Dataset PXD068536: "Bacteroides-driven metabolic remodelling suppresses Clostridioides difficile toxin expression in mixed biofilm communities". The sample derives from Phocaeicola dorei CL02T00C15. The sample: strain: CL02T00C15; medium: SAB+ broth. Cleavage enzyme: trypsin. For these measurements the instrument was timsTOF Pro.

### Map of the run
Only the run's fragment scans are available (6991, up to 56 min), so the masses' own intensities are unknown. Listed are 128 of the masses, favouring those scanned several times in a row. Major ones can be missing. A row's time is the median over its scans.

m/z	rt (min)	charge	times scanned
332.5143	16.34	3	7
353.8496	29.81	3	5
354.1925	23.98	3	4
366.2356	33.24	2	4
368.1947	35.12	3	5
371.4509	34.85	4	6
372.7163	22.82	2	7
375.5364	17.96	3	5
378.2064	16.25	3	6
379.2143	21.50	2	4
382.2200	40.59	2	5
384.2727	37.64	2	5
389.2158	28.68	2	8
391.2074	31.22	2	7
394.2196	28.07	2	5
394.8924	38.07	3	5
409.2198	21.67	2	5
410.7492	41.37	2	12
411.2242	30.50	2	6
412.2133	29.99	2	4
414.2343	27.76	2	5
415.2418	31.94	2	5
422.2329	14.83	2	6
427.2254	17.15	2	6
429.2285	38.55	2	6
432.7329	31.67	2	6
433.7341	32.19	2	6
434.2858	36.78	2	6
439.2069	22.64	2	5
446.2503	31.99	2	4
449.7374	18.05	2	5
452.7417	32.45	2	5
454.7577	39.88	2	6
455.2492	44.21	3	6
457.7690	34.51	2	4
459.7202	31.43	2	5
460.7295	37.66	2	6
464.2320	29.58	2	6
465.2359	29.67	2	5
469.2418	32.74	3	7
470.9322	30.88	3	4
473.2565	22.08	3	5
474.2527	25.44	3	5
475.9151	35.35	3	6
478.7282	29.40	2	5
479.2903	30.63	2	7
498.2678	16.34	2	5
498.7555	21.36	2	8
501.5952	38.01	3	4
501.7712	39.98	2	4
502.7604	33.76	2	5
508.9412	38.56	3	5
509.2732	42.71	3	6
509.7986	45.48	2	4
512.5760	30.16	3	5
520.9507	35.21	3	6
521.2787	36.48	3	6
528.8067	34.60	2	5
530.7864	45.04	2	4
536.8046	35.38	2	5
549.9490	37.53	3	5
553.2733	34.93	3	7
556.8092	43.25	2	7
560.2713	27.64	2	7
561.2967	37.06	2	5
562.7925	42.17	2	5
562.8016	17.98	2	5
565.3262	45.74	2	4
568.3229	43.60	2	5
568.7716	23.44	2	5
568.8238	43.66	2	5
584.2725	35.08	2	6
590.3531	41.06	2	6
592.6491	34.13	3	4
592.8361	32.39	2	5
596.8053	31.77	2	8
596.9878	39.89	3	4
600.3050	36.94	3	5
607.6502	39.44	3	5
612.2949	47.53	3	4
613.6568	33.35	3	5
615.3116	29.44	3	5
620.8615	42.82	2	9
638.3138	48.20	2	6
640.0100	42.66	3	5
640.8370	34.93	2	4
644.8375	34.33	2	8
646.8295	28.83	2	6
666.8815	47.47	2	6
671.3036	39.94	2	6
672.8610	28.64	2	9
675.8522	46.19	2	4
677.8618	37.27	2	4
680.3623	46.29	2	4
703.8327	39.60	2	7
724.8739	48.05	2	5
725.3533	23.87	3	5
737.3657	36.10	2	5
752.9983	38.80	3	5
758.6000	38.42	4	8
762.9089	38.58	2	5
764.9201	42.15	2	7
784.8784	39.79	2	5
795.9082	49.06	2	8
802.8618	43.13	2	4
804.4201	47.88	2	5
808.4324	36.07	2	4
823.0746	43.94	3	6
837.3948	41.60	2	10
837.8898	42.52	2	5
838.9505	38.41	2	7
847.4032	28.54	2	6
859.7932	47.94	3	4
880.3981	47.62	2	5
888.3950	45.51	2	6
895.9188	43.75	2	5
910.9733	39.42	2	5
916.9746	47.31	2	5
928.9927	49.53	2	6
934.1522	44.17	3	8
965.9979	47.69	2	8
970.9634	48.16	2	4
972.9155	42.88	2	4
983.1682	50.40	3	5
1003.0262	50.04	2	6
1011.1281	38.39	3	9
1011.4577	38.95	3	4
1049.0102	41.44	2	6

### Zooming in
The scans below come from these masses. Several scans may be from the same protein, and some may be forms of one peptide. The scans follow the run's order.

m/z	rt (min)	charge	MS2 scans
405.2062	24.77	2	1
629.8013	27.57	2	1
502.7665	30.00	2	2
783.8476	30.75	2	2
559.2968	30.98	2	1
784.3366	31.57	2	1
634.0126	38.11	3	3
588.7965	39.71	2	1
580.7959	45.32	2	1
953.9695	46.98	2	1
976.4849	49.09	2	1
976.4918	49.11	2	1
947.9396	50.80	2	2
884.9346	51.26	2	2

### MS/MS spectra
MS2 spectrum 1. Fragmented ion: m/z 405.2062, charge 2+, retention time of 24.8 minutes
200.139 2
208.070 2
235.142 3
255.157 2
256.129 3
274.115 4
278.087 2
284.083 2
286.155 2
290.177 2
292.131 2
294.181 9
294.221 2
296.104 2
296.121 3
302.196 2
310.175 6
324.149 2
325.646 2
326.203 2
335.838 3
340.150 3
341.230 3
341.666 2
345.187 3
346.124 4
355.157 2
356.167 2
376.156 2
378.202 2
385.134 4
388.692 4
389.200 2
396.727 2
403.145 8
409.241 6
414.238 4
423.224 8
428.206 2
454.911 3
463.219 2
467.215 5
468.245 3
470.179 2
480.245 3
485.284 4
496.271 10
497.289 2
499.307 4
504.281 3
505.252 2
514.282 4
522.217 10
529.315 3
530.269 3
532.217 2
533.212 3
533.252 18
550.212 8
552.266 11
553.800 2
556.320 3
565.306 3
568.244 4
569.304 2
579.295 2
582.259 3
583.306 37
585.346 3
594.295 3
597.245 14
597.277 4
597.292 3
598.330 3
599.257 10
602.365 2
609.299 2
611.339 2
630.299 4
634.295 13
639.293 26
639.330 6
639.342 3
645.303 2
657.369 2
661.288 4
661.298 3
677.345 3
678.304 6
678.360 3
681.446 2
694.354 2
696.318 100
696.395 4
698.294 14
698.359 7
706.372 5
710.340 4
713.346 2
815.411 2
Labelled peaks:
y2+ 294.181
y6-NH3++ 340.150
internal-SEE 346.124
internal-GSEE 403.145
y3+ 423.224
y4+ 552.266
y5+ 639.293
y6-H2O+ 678.304
y6+ 696.318
Possible sequences:
* IGSEEFK - near certain
Protein: Lipocalin family protein (KSU80_16880, A0AB35CBA8)

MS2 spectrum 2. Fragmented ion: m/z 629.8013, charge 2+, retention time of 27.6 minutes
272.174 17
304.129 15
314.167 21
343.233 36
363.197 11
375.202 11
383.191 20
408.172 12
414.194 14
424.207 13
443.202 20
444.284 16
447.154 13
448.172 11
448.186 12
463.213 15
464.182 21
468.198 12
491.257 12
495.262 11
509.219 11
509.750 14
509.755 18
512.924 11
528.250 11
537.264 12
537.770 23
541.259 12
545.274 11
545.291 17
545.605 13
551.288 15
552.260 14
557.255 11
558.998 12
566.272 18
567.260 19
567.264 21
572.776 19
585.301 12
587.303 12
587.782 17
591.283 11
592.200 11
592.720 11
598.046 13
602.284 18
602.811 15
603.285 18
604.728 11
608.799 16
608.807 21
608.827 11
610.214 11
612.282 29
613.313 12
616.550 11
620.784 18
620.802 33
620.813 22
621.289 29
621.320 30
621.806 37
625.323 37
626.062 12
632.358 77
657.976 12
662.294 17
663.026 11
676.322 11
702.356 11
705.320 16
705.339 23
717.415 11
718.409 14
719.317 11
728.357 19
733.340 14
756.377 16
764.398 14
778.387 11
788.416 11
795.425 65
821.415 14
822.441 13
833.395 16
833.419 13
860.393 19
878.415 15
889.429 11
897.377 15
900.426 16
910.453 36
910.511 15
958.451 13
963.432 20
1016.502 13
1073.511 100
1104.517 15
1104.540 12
Labelled peaks:
y3+ 343.233
y4+ 444.284
b4-NH3+ 447.154
b4+ 464.182
y9-H2O++ 528.250
y9++ 537.264
b5-NH3+ 610.214
precursor-H2O++ 620.802
precursor-NH3++ 621.289
y6+ 632.358
y7-NH3+ 778.387
y7+ 795.425
y8+ 910.453
y9+ 1073.511
Possible sequences:
* GQYDYSTTPVK - near certain
Protein: RagB/SusD family nutrient uptake outer membrane protein (QNN11_05460, A0AA95KX24)

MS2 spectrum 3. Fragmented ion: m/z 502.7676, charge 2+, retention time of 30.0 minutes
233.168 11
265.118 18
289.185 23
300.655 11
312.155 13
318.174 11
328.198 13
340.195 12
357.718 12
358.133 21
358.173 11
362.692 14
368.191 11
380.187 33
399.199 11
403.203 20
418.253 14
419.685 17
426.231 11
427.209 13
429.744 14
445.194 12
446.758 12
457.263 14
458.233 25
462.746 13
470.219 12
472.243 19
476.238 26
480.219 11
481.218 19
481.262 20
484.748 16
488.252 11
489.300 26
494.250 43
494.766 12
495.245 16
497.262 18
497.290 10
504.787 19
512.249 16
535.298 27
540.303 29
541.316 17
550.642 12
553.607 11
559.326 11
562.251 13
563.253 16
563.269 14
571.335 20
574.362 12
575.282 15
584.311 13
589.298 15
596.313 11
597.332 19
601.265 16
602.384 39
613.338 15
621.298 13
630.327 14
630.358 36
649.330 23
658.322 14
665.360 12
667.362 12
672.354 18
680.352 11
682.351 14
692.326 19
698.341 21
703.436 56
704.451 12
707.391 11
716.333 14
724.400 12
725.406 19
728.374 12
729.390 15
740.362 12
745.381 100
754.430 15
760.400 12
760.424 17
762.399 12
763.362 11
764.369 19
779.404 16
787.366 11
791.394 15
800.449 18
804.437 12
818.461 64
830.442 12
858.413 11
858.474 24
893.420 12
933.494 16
Labelled peaks:
y3+ 289.185
y9-H2O++ 458.233
y5+ 489.300
precursor-NH3++ 494.250
y6+ 602.384
b7-H2O+ 698.341
y7+ 703.436
b7+ 716.333
b8+ 787.366
y8-H2O+ 800.449
y8+ 818.461
b9+ 858.413
y9+ 933.494
Possible sequences:
* ADDTLSIAAK - near certain
Protein: Cell division protein FtsZ (ftsZ, A0A5C6KBJ6)

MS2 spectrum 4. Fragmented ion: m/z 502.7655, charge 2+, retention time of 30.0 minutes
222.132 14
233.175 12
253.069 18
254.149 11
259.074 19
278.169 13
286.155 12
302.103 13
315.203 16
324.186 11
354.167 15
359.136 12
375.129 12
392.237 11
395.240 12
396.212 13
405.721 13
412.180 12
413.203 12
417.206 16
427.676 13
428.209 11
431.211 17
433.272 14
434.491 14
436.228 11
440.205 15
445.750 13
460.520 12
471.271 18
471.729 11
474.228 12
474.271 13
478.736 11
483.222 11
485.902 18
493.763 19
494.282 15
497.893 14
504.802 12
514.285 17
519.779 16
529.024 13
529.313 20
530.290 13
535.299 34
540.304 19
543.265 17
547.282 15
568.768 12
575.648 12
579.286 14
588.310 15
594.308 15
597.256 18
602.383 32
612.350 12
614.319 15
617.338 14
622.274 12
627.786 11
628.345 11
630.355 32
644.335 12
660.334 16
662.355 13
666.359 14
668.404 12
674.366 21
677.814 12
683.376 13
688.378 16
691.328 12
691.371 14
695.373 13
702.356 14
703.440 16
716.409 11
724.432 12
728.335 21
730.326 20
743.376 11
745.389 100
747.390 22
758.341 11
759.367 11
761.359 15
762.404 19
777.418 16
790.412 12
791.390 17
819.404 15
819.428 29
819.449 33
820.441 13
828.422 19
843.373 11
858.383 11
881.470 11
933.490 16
The same precursor as scan 3 and at about the same time. Shared peaks include that scan's y6+, y7+ and y9+.
Labelled peaks:
b3+ 302.103
precursor-H2O++ 493.763
y6+ 602.383
y7+ 703.440
y9+ 933.490
Possible sequences:
* ADDTLSIAAK - very likely
Protein: Cell division protein FtsZ (ftsZ, A0A5C6KBJ6)

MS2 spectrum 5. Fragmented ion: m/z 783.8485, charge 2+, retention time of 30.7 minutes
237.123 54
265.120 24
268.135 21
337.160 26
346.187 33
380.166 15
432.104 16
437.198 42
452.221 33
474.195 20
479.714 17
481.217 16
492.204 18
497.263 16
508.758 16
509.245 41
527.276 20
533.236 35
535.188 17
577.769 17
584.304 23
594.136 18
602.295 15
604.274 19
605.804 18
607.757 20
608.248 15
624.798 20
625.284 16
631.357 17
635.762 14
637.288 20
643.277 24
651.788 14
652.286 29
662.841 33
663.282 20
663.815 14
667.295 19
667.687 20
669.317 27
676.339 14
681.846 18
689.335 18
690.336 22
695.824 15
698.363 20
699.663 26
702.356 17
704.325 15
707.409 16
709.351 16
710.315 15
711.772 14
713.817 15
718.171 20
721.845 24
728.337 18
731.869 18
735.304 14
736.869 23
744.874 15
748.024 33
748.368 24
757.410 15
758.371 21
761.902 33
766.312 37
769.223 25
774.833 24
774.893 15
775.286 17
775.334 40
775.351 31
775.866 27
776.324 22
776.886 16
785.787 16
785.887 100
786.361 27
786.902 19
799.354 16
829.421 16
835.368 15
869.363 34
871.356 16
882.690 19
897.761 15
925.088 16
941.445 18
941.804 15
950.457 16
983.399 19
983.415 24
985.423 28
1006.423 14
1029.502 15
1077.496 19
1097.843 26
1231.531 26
Labelled peaks:
a2+ 237.123
b2+ 265.120
y3+ 346.187
b4+ 437.198
y9++ 492.204
y4+ 509.245
y11-NH3++ 607.757
y12-NH3++ 643.277
y12++ 651.788
precursor-H2O++ 774.833
precursor-NH3++ 775.334
y8+ 869.363
y9+ 983.415
y11+ 1231.531
Possible sequences:
* TYATFNSDGTYNGR - near certain
Protein: Lipocalin family protein (KSU80_16880, A0AB35CBA8)

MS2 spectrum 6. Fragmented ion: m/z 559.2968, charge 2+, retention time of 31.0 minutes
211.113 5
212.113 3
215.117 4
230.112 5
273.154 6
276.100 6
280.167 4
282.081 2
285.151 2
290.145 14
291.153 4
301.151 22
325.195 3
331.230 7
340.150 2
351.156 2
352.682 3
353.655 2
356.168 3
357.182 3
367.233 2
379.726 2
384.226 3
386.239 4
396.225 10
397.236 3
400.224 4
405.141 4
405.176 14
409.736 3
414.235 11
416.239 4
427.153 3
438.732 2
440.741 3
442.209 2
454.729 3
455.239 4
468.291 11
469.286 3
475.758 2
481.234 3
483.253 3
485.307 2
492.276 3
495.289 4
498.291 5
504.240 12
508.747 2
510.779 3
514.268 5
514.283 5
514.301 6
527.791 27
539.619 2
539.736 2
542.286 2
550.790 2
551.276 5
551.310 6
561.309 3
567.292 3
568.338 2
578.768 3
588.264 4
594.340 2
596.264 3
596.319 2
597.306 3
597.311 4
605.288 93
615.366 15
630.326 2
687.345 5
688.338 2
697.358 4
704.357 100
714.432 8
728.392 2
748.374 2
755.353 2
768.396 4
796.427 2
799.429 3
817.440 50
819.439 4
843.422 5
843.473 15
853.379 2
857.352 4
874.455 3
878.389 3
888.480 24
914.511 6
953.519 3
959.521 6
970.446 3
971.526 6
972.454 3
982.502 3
Labelled peaks:
b3+ 230.112
a4+ 273.154
y2+ 290.145
b4+ 301.151
y6++ 352.682
a5+ 386.239
b5-H2O+ 396.225
y7-H2O++ 400.224
y3+ 405.176
b5+ 414.235
b6-H2O+ 495.289
y4+ 504.240
precursor-NH3++ 550.790
y5-NH3+ 588.264
y5+ 605.288
y6+ 704.357
y7-H2O+ 799.429
y7+ 817.440
y8+ 888.480
y9+ 959.521
Possible sequences:
* GTAALVTVDDR - near certain
Protein: RagB/SusD family nutrient uptake outer membrane protein (QNN11_05460, A0AA95KX24)

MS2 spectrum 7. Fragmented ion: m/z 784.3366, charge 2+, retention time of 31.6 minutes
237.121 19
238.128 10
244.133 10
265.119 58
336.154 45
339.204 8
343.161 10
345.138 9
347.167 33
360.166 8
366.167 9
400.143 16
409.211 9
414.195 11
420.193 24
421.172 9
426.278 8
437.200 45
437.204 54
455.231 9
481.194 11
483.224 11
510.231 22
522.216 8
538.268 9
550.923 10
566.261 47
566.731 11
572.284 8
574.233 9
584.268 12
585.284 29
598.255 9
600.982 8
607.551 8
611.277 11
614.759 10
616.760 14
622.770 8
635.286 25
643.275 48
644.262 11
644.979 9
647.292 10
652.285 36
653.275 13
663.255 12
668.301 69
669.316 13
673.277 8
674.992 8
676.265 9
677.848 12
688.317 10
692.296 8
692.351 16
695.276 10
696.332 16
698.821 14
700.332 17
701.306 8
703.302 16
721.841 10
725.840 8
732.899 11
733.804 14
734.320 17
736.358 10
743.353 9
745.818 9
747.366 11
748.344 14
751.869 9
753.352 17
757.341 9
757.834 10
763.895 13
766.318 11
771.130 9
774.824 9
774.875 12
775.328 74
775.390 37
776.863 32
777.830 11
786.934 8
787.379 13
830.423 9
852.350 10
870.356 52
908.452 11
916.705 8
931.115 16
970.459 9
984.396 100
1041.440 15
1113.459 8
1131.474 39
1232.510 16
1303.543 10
Compared with scan 5, the neutral mass is about 0.98 Da heavier. Shared peaks include scan 5's b2+ and b4+. Moved by the same mass: scan 5's y3+ to 347.167, y4+ to 510.231, y8+ to 870.356, y9+ to 984.396, y11+ to 1232.510.
Labelled peaks:
a2+ 237.121
b2+ 265.119
b3+ 336.154
y3+ 347.167
b4+ 437.204
internal-YATF 483.224
y4+ 510.231
b5-H2O+ 566.261
b5+ 584.268
y5+ 611.277
y11++ 616.760
y12-H2O++ 643.275
y12++ 652.285
y6+ 668.301
y13++ 733.804
precursor-H2O++ 775.328
y8-H2O+ 852.350
y8+ 870.356
y9+ 984.396
y10-H2O+ 1113.459
y10+ 1131.474
y11+ 1232.510
y12+ 1303.543
Possible sequences:
* TYATFNSDGTYN(+0.98)GR - very likely
Protein: Lipocalin family protein (KSU80_16880, A0AB35CBA8)

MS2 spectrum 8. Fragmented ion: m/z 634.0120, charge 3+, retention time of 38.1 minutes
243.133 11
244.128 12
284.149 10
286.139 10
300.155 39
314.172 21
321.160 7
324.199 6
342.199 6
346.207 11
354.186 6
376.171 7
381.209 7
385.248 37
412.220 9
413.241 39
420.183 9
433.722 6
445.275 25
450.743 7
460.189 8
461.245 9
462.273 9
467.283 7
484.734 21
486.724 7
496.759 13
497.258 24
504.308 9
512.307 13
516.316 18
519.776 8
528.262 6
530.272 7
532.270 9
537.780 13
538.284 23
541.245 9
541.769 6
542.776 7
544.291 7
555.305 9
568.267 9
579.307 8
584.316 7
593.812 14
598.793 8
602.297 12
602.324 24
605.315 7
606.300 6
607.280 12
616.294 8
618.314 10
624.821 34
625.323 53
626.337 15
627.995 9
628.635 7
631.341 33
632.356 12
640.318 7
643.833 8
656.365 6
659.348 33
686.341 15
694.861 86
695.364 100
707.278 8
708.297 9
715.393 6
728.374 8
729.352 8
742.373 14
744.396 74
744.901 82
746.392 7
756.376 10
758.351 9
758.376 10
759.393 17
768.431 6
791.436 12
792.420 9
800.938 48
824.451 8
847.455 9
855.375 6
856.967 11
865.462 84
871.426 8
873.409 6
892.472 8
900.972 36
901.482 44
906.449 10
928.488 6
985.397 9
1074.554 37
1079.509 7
Labelled peaks:
internal-VAD 286.139
b3+ 300.155
internal-AEL 314.172
y4+ 346.207
internal-ADKP 412.220
b4+ 413.241
y5+ 445.275
b5+ 512.307
y6+ 516.316
y11++ 537.780
b12-H2O++ 626.337
y7+ 631.341
y13++ 659.348
y14-NH3++ 686.341
y14++ 694.861
y14++ isotope 695.364
b14++ 728.374
y8-NH3+ 742.373
y15++ 744.396
y15++ isotope 744.901
y8+ 759.393
y16-NH3++ 792.420
y16++ 800.938
y17++ 865.462
y18-NH3++ 892.472
y18++ 900.972
y11+ 1074.554
Possible sequences:
* VAELVADKPAFQDAVAAGK - near certain
Protein: RagB/SusD family nutrient uptake outer membrane protein (QNN11_05460, A0AA95KX24)

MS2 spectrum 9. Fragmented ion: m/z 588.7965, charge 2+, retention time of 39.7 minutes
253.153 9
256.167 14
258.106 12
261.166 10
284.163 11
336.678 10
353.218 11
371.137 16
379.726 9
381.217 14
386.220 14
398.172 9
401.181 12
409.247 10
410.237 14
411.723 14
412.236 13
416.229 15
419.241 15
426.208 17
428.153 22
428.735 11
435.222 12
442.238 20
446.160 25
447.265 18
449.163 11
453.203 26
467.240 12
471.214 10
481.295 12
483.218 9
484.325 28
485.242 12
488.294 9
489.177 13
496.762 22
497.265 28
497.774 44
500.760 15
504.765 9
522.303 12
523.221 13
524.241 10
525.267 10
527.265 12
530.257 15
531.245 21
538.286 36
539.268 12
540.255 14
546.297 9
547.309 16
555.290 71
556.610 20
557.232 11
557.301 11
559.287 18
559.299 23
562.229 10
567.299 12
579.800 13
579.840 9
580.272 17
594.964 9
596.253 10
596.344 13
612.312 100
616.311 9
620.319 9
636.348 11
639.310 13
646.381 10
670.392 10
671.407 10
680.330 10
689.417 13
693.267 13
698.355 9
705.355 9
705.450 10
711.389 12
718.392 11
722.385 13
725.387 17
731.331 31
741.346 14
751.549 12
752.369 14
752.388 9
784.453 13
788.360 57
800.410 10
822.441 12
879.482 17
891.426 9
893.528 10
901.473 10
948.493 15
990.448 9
Labelled peaks:
y4+ 484.325
b5-H2O+ 489.177
precursor-H2O++ 579.800
precursor-NH3++ 580.272
y5+ 670.392
b6+ 693.267
y6+ 784.453
Possible sequences:
* TSGM(+15.99)NWPVLR - very likely
Protein: RagB/SusD family nutrient uptake outer membrane protein (QNN11_05460, A0AA95KX24)

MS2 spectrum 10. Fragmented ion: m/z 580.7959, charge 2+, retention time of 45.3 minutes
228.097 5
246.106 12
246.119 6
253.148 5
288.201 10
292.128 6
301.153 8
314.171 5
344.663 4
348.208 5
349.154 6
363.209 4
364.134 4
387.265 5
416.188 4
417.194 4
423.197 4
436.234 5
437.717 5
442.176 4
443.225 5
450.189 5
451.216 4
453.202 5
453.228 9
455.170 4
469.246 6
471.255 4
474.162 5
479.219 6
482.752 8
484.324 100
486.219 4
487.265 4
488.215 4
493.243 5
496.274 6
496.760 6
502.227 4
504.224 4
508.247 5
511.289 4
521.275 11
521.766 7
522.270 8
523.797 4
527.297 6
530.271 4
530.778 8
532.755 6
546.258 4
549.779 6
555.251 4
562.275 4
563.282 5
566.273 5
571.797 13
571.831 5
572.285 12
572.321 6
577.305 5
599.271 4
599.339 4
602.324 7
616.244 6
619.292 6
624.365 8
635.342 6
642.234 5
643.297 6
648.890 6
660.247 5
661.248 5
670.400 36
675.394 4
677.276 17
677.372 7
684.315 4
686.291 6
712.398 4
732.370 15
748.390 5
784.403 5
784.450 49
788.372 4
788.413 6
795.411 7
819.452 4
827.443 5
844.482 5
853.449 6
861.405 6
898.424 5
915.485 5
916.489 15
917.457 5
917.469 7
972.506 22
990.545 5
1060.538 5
Against scan 9, this peptide measures about 16.00 Da lighter. The peaks in common include scan 9's y4+, y5+ and y6+. Moved by the same mass: that scan's b6+ to 677.276.
Labelled peaks:
b3-H2O+ 228.097
b3+ 246.106
y2+ 288.201
y3+ 387.265
b5-NH3+ 474.162
y4+ 484.324
y9-H2O++ 521.275
y9-NH3++ 521.766
y9-NH3++ isotope 522.270
y9++ 530.271
precursor-H2O++ 571.797
precursor-NH3++ 572.285
b6-NH3+ 660.247
y5+ 670.400
b6+ 677.276
y6+ 784.450
y7+ 915.485
y8+ 972.506
Possible sequences:
* TSGMNWPVLR - near certain
Protein: RagB/SusD family nutrient uptake outer membrane protein (QNN11_05460, A0AA95KX24)

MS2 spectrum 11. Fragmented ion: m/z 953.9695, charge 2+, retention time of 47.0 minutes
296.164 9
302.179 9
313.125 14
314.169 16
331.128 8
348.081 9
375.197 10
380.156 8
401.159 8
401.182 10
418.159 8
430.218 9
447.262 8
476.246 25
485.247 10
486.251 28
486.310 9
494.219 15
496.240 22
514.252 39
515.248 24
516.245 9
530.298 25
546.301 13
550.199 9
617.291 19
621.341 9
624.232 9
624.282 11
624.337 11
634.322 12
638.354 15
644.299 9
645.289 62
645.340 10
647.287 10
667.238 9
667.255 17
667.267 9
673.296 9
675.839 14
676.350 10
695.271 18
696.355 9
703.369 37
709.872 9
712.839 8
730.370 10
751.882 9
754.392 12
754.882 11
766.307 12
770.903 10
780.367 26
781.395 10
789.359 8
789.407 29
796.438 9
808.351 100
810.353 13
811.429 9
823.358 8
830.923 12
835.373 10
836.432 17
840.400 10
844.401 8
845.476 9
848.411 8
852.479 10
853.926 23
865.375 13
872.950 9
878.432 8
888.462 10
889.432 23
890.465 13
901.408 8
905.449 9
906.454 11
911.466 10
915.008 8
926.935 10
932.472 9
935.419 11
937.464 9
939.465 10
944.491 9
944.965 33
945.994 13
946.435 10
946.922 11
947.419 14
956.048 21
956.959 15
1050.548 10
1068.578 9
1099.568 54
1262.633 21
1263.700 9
Labelled peaks:
internal-EAL 314.169
y3+ 375.197
b4+ 401.159
y4+ 476.246
a5+ 486.251
b5-H2O+ 496.240
b5+ 514.252
a6+ 617.291
b6+ 645.289
y7+ 703.369
y15++ 789.407
b7+ 808.351
y16++ 853.926
y9+ 889.432
precursor-H2O++ 944.965
y11+ 1099.568
y12+ 1262.633
Possible sequences:
* EAEALMYPLGEGGITAER - near certain
Protein: RagB/SusD family nutrient uptake outer membrane protein (QNN11_05460, A0AA95KX24)

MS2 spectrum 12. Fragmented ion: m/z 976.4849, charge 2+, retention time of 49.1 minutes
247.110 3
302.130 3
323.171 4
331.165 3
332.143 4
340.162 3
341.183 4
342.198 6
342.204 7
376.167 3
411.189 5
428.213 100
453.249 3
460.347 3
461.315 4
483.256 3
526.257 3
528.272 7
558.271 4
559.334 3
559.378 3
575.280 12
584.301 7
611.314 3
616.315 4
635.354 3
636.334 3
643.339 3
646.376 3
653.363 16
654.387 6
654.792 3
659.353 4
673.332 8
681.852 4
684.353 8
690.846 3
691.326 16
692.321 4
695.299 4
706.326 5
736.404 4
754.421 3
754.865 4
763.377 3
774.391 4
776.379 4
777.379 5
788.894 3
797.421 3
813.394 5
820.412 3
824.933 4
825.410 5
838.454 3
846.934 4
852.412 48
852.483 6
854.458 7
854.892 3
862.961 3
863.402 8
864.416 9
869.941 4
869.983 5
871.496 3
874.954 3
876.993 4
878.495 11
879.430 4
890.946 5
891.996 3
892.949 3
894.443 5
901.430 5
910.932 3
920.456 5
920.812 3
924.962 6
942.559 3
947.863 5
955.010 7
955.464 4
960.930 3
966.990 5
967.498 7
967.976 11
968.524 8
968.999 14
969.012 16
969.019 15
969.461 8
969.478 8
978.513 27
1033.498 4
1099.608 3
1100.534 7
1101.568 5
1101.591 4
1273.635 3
Labelled peaks:
b3+ 342.204
b5+ 528.272
y5+ 559.378
b6-H2O+ 673.332
b6+ 691.326
y15-NH3++ 854.892
y15++ 863.402
y16-H2O++ 910.932
precursor-H2O++ 967.498
precursor-NH3++ 967.976
Possible sequences:
* LLDEGYTQDDWGVTLVK - very likely
Protein: RagB/SusD family nutrient uptake outer membrane protein (QNN11_05460, A0AA95KX24)

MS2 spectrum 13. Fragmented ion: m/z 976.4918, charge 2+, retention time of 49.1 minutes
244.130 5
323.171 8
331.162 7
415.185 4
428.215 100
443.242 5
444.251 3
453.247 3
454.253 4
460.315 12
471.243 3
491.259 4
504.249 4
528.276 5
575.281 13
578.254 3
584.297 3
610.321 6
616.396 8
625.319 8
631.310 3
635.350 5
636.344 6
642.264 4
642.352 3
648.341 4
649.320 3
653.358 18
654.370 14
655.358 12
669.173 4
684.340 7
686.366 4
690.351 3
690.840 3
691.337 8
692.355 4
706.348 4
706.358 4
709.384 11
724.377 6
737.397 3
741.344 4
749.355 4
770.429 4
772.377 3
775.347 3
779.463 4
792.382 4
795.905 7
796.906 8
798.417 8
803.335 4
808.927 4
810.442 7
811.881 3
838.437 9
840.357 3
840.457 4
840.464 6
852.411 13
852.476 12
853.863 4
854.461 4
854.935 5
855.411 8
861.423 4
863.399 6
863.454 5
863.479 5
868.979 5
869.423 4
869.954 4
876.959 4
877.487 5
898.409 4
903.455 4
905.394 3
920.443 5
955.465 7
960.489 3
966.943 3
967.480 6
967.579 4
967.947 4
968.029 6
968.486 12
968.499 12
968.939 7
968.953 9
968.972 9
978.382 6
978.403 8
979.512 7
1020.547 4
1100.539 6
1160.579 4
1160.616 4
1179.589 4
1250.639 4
Same precursor as scan 12 and at about the same time. The peaks in common include that scan's b5+, b6+ and y15++.
Labelled peaks:
y4+ 460.315
b4+ 471.243
b5+ 528.276
y6+ 616.396
b6+ 691.337
b7+ 792.382
y15++ 863.399
b8+ 920.443
precursor-H2O++ 967.480
y10+ 1160.579
Possible sequences:
* LLDEGYTQDDWGVTLVK - very likely
Protein: RagB/SusD family nutrient uptake outer membrane protein (QNN11_05460, A0AA95KX24)

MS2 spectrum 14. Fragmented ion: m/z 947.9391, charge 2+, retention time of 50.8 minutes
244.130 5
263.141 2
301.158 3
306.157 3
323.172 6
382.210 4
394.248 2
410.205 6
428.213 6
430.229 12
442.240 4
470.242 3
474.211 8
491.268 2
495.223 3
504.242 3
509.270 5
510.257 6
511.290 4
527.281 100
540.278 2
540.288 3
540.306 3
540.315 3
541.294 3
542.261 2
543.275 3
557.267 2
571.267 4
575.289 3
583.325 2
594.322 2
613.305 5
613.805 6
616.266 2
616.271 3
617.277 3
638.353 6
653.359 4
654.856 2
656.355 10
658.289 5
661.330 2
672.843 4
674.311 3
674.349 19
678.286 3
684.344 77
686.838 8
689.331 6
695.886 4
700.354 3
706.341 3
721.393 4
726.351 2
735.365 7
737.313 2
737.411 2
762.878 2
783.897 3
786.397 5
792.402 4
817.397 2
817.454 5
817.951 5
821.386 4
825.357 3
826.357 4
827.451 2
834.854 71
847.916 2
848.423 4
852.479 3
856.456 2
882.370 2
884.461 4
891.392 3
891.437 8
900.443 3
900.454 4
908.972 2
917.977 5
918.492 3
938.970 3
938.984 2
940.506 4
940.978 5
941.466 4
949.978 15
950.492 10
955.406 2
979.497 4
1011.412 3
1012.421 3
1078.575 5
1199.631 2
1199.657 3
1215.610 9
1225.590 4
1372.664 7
Labelled peaks:
y2+ 306.157
b5-H2O+ 540.315
y6+ 678.286
b6+ 721.393
y7+ 825.357
y14++ 834.854
a7+ 856.456
b7+ 884.461
y15++ 891.392
b8+ 941.466
y9+ 1011.412
y9+ isotope 1012.421
Possible sequences:
* IIPSFYYGEFEAGDMR - near certain
Protein: RagB/SusD family nutrient uptake outer membrane protein (QNN11_05460, A0AA95KX24)

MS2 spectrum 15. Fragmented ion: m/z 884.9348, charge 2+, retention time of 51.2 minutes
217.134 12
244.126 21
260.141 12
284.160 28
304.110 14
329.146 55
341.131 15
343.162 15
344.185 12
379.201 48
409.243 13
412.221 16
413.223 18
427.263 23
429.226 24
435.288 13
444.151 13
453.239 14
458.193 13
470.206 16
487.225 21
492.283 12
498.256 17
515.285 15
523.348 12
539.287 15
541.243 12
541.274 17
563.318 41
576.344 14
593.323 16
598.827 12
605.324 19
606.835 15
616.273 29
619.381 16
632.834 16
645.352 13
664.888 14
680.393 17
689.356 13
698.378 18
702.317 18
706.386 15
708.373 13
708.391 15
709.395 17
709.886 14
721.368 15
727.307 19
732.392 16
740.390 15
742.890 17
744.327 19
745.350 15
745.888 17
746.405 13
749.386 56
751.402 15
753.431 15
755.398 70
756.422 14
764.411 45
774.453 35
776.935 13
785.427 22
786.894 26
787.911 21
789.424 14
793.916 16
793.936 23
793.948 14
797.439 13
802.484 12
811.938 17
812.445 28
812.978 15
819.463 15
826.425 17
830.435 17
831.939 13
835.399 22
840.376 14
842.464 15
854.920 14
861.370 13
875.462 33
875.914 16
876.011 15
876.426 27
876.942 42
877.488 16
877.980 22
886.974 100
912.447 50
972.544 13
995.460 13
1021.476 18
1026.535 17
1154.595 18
Labelled peaks:
y2-H2O+ 260.141
b3+ 329.146
y3+ 379.201
y4+ 492.283
y5+ 563.318
b5+ 616.273
b6-NH3+ 727.307
b6+ 744.327
y7+ 749.386
y14++ 835.399
b7-NH3+ 840.376
precursor-H2O++ 875.914
precursor-NH3++ 876.426
y8+ 912.447
Possible sequences:
* VNDWTQLYGEALTMK - near certain
Protein: RagB/SusD family nutrient uptake outer membrane protein (QNN11_05460, A0AA95KX24)

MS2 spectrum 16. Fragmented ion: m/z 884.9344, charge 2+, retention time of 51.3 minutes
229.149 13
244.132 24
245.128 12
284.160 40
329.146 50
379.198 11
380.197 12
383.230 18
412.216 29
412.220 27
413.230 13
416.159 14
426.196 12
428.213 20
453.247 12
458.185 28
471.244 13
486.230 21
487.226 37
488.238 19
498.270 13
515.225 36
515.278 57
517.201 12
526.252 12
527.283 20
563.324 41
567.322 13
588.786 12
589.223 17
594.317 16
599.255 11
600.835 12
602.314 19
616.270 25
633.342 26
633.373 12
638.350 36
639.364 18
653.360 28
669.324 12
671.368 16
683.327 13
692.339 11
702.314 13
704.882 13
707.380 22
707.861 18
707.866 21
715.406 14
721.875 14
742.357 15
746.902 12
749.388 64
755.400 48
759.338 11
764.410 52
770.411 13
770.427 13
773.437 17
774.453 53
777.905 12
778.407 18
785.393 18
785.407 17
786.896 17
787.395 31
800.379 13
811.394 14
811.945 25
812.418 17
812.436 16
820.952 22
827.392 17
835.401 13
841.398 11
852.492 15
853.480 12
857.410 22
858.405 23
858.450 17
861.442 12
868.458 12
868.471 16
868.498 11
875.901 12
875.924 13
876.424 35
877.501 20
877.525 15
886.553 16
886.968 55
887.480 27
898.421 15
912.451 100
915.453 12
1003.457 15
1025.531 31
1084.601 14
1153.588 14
Same precursor as scan 15 and at about the same time. Shared peaks include scan 15's b3+, b5+, y3+, y5+, y7+, y8+ and y14++.
Labelled peaks:
b3+ 329.146
y3+ 379.198
internal-NDW 416.159
b4+ 515.225
internal-NDWT 517.201
y5+ 563.324
b5-NH3+ 599.255
b5+ 616.270
y7+ 749.388
y14++ 835.401
b7+ 857.410
precursor-H2O++ 875.924
precursor-NH3++ 876.424
y8+ 912.451
b8-NH3+ 1003.457
y9+ 1025.531
y10+ 1153.588
Possible sequences:
* VNDWTQLYGEALTMK - near certain
Protein: RagB/SusD family nutrient uptake outer membrane protein (QNN11_05460, A0AA95KX24)

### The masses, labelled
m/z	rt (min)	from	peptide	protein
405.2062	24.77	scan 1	IGSEEFK	Lipocalin family protein (A0AB35CBA8)
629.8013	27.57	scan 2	GQYDYSTTPVK	RagB/SusD family nutrient uptake outer membrane protein (A0AA95KX24)
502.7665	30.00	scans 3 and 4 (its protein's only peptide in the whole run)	ADDTLSIAAK	ftsZ (rests on one peptide)
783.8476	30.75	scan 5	TYATFNSDGTYNGR	Lipocalin family protein (A0AB35CBA8)
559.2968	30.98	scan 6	GTAALVTVDDR	RagB/SusD family nutrient uptake outer membrane protein (A0AA95KX24)
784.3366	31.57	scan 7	TYATFNSDGTYN(+0.98)GR	Lipocalin family protein (A0AB35CBA8)
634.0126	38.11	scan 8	VAELVADKPAFQDAVAAGK	RagB/SusD family nutrient uptake outer membrane protein (A0AA95KX24)
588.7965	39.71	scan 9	TSGM(+15.99)NWPVLR	RagB/SusD family nutrient uptake outer membrane protein (A0AA95KX24)
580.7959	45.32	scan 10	TSGMNWPVLR	RagB/SusD family nutrient uptake outer membrane protein (A0AA95KX24)
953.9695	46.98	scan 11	EAEALMYPLGEGGITAER	RagB/SusD family nutrient uptake outer membrane protein (A0AA95KX24)
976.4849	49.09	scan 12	LLDEGYTQDDWGVTLVK	RagB/SusD family nutrient uptake outer membrane protein (A0AA95KX24)
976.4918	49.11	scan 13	LLDEGYTQDDWGVTLVK	RagB/SusD family nutrient uptake outer membrane protein (A0AA95KX24)
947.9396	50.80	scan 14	IIPSFYYGEFEAGDMR	RagB/SusD family nutrient uptake outer membrane protein (A0AA95KX24)
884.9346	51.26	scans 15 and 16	VNDWTQLYGEALTMK	RagB/SusD family nutrient uptake outer membrane protein (A0AA95KX24)

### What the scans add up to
- Scans 1, 5 and 7: 2 peptides of Lipocalin family protein (KSU80_16880, A0AB35CBA8). These scans cover residues 53-66 and 111-117 of its 123 residues.
- Scans 2, 6, 8, 9, 10, 11, 12, 13, 14, 15 and 16: 8 peptides of RagB/SusD family nutrient uptake outer membrane protein (QNN11_05460, A0AA95KX24). These scans cover residues 117-150, 194-211, 284-294, 363-378, 429-438, 577-587 and 614-630 of its 678 residues.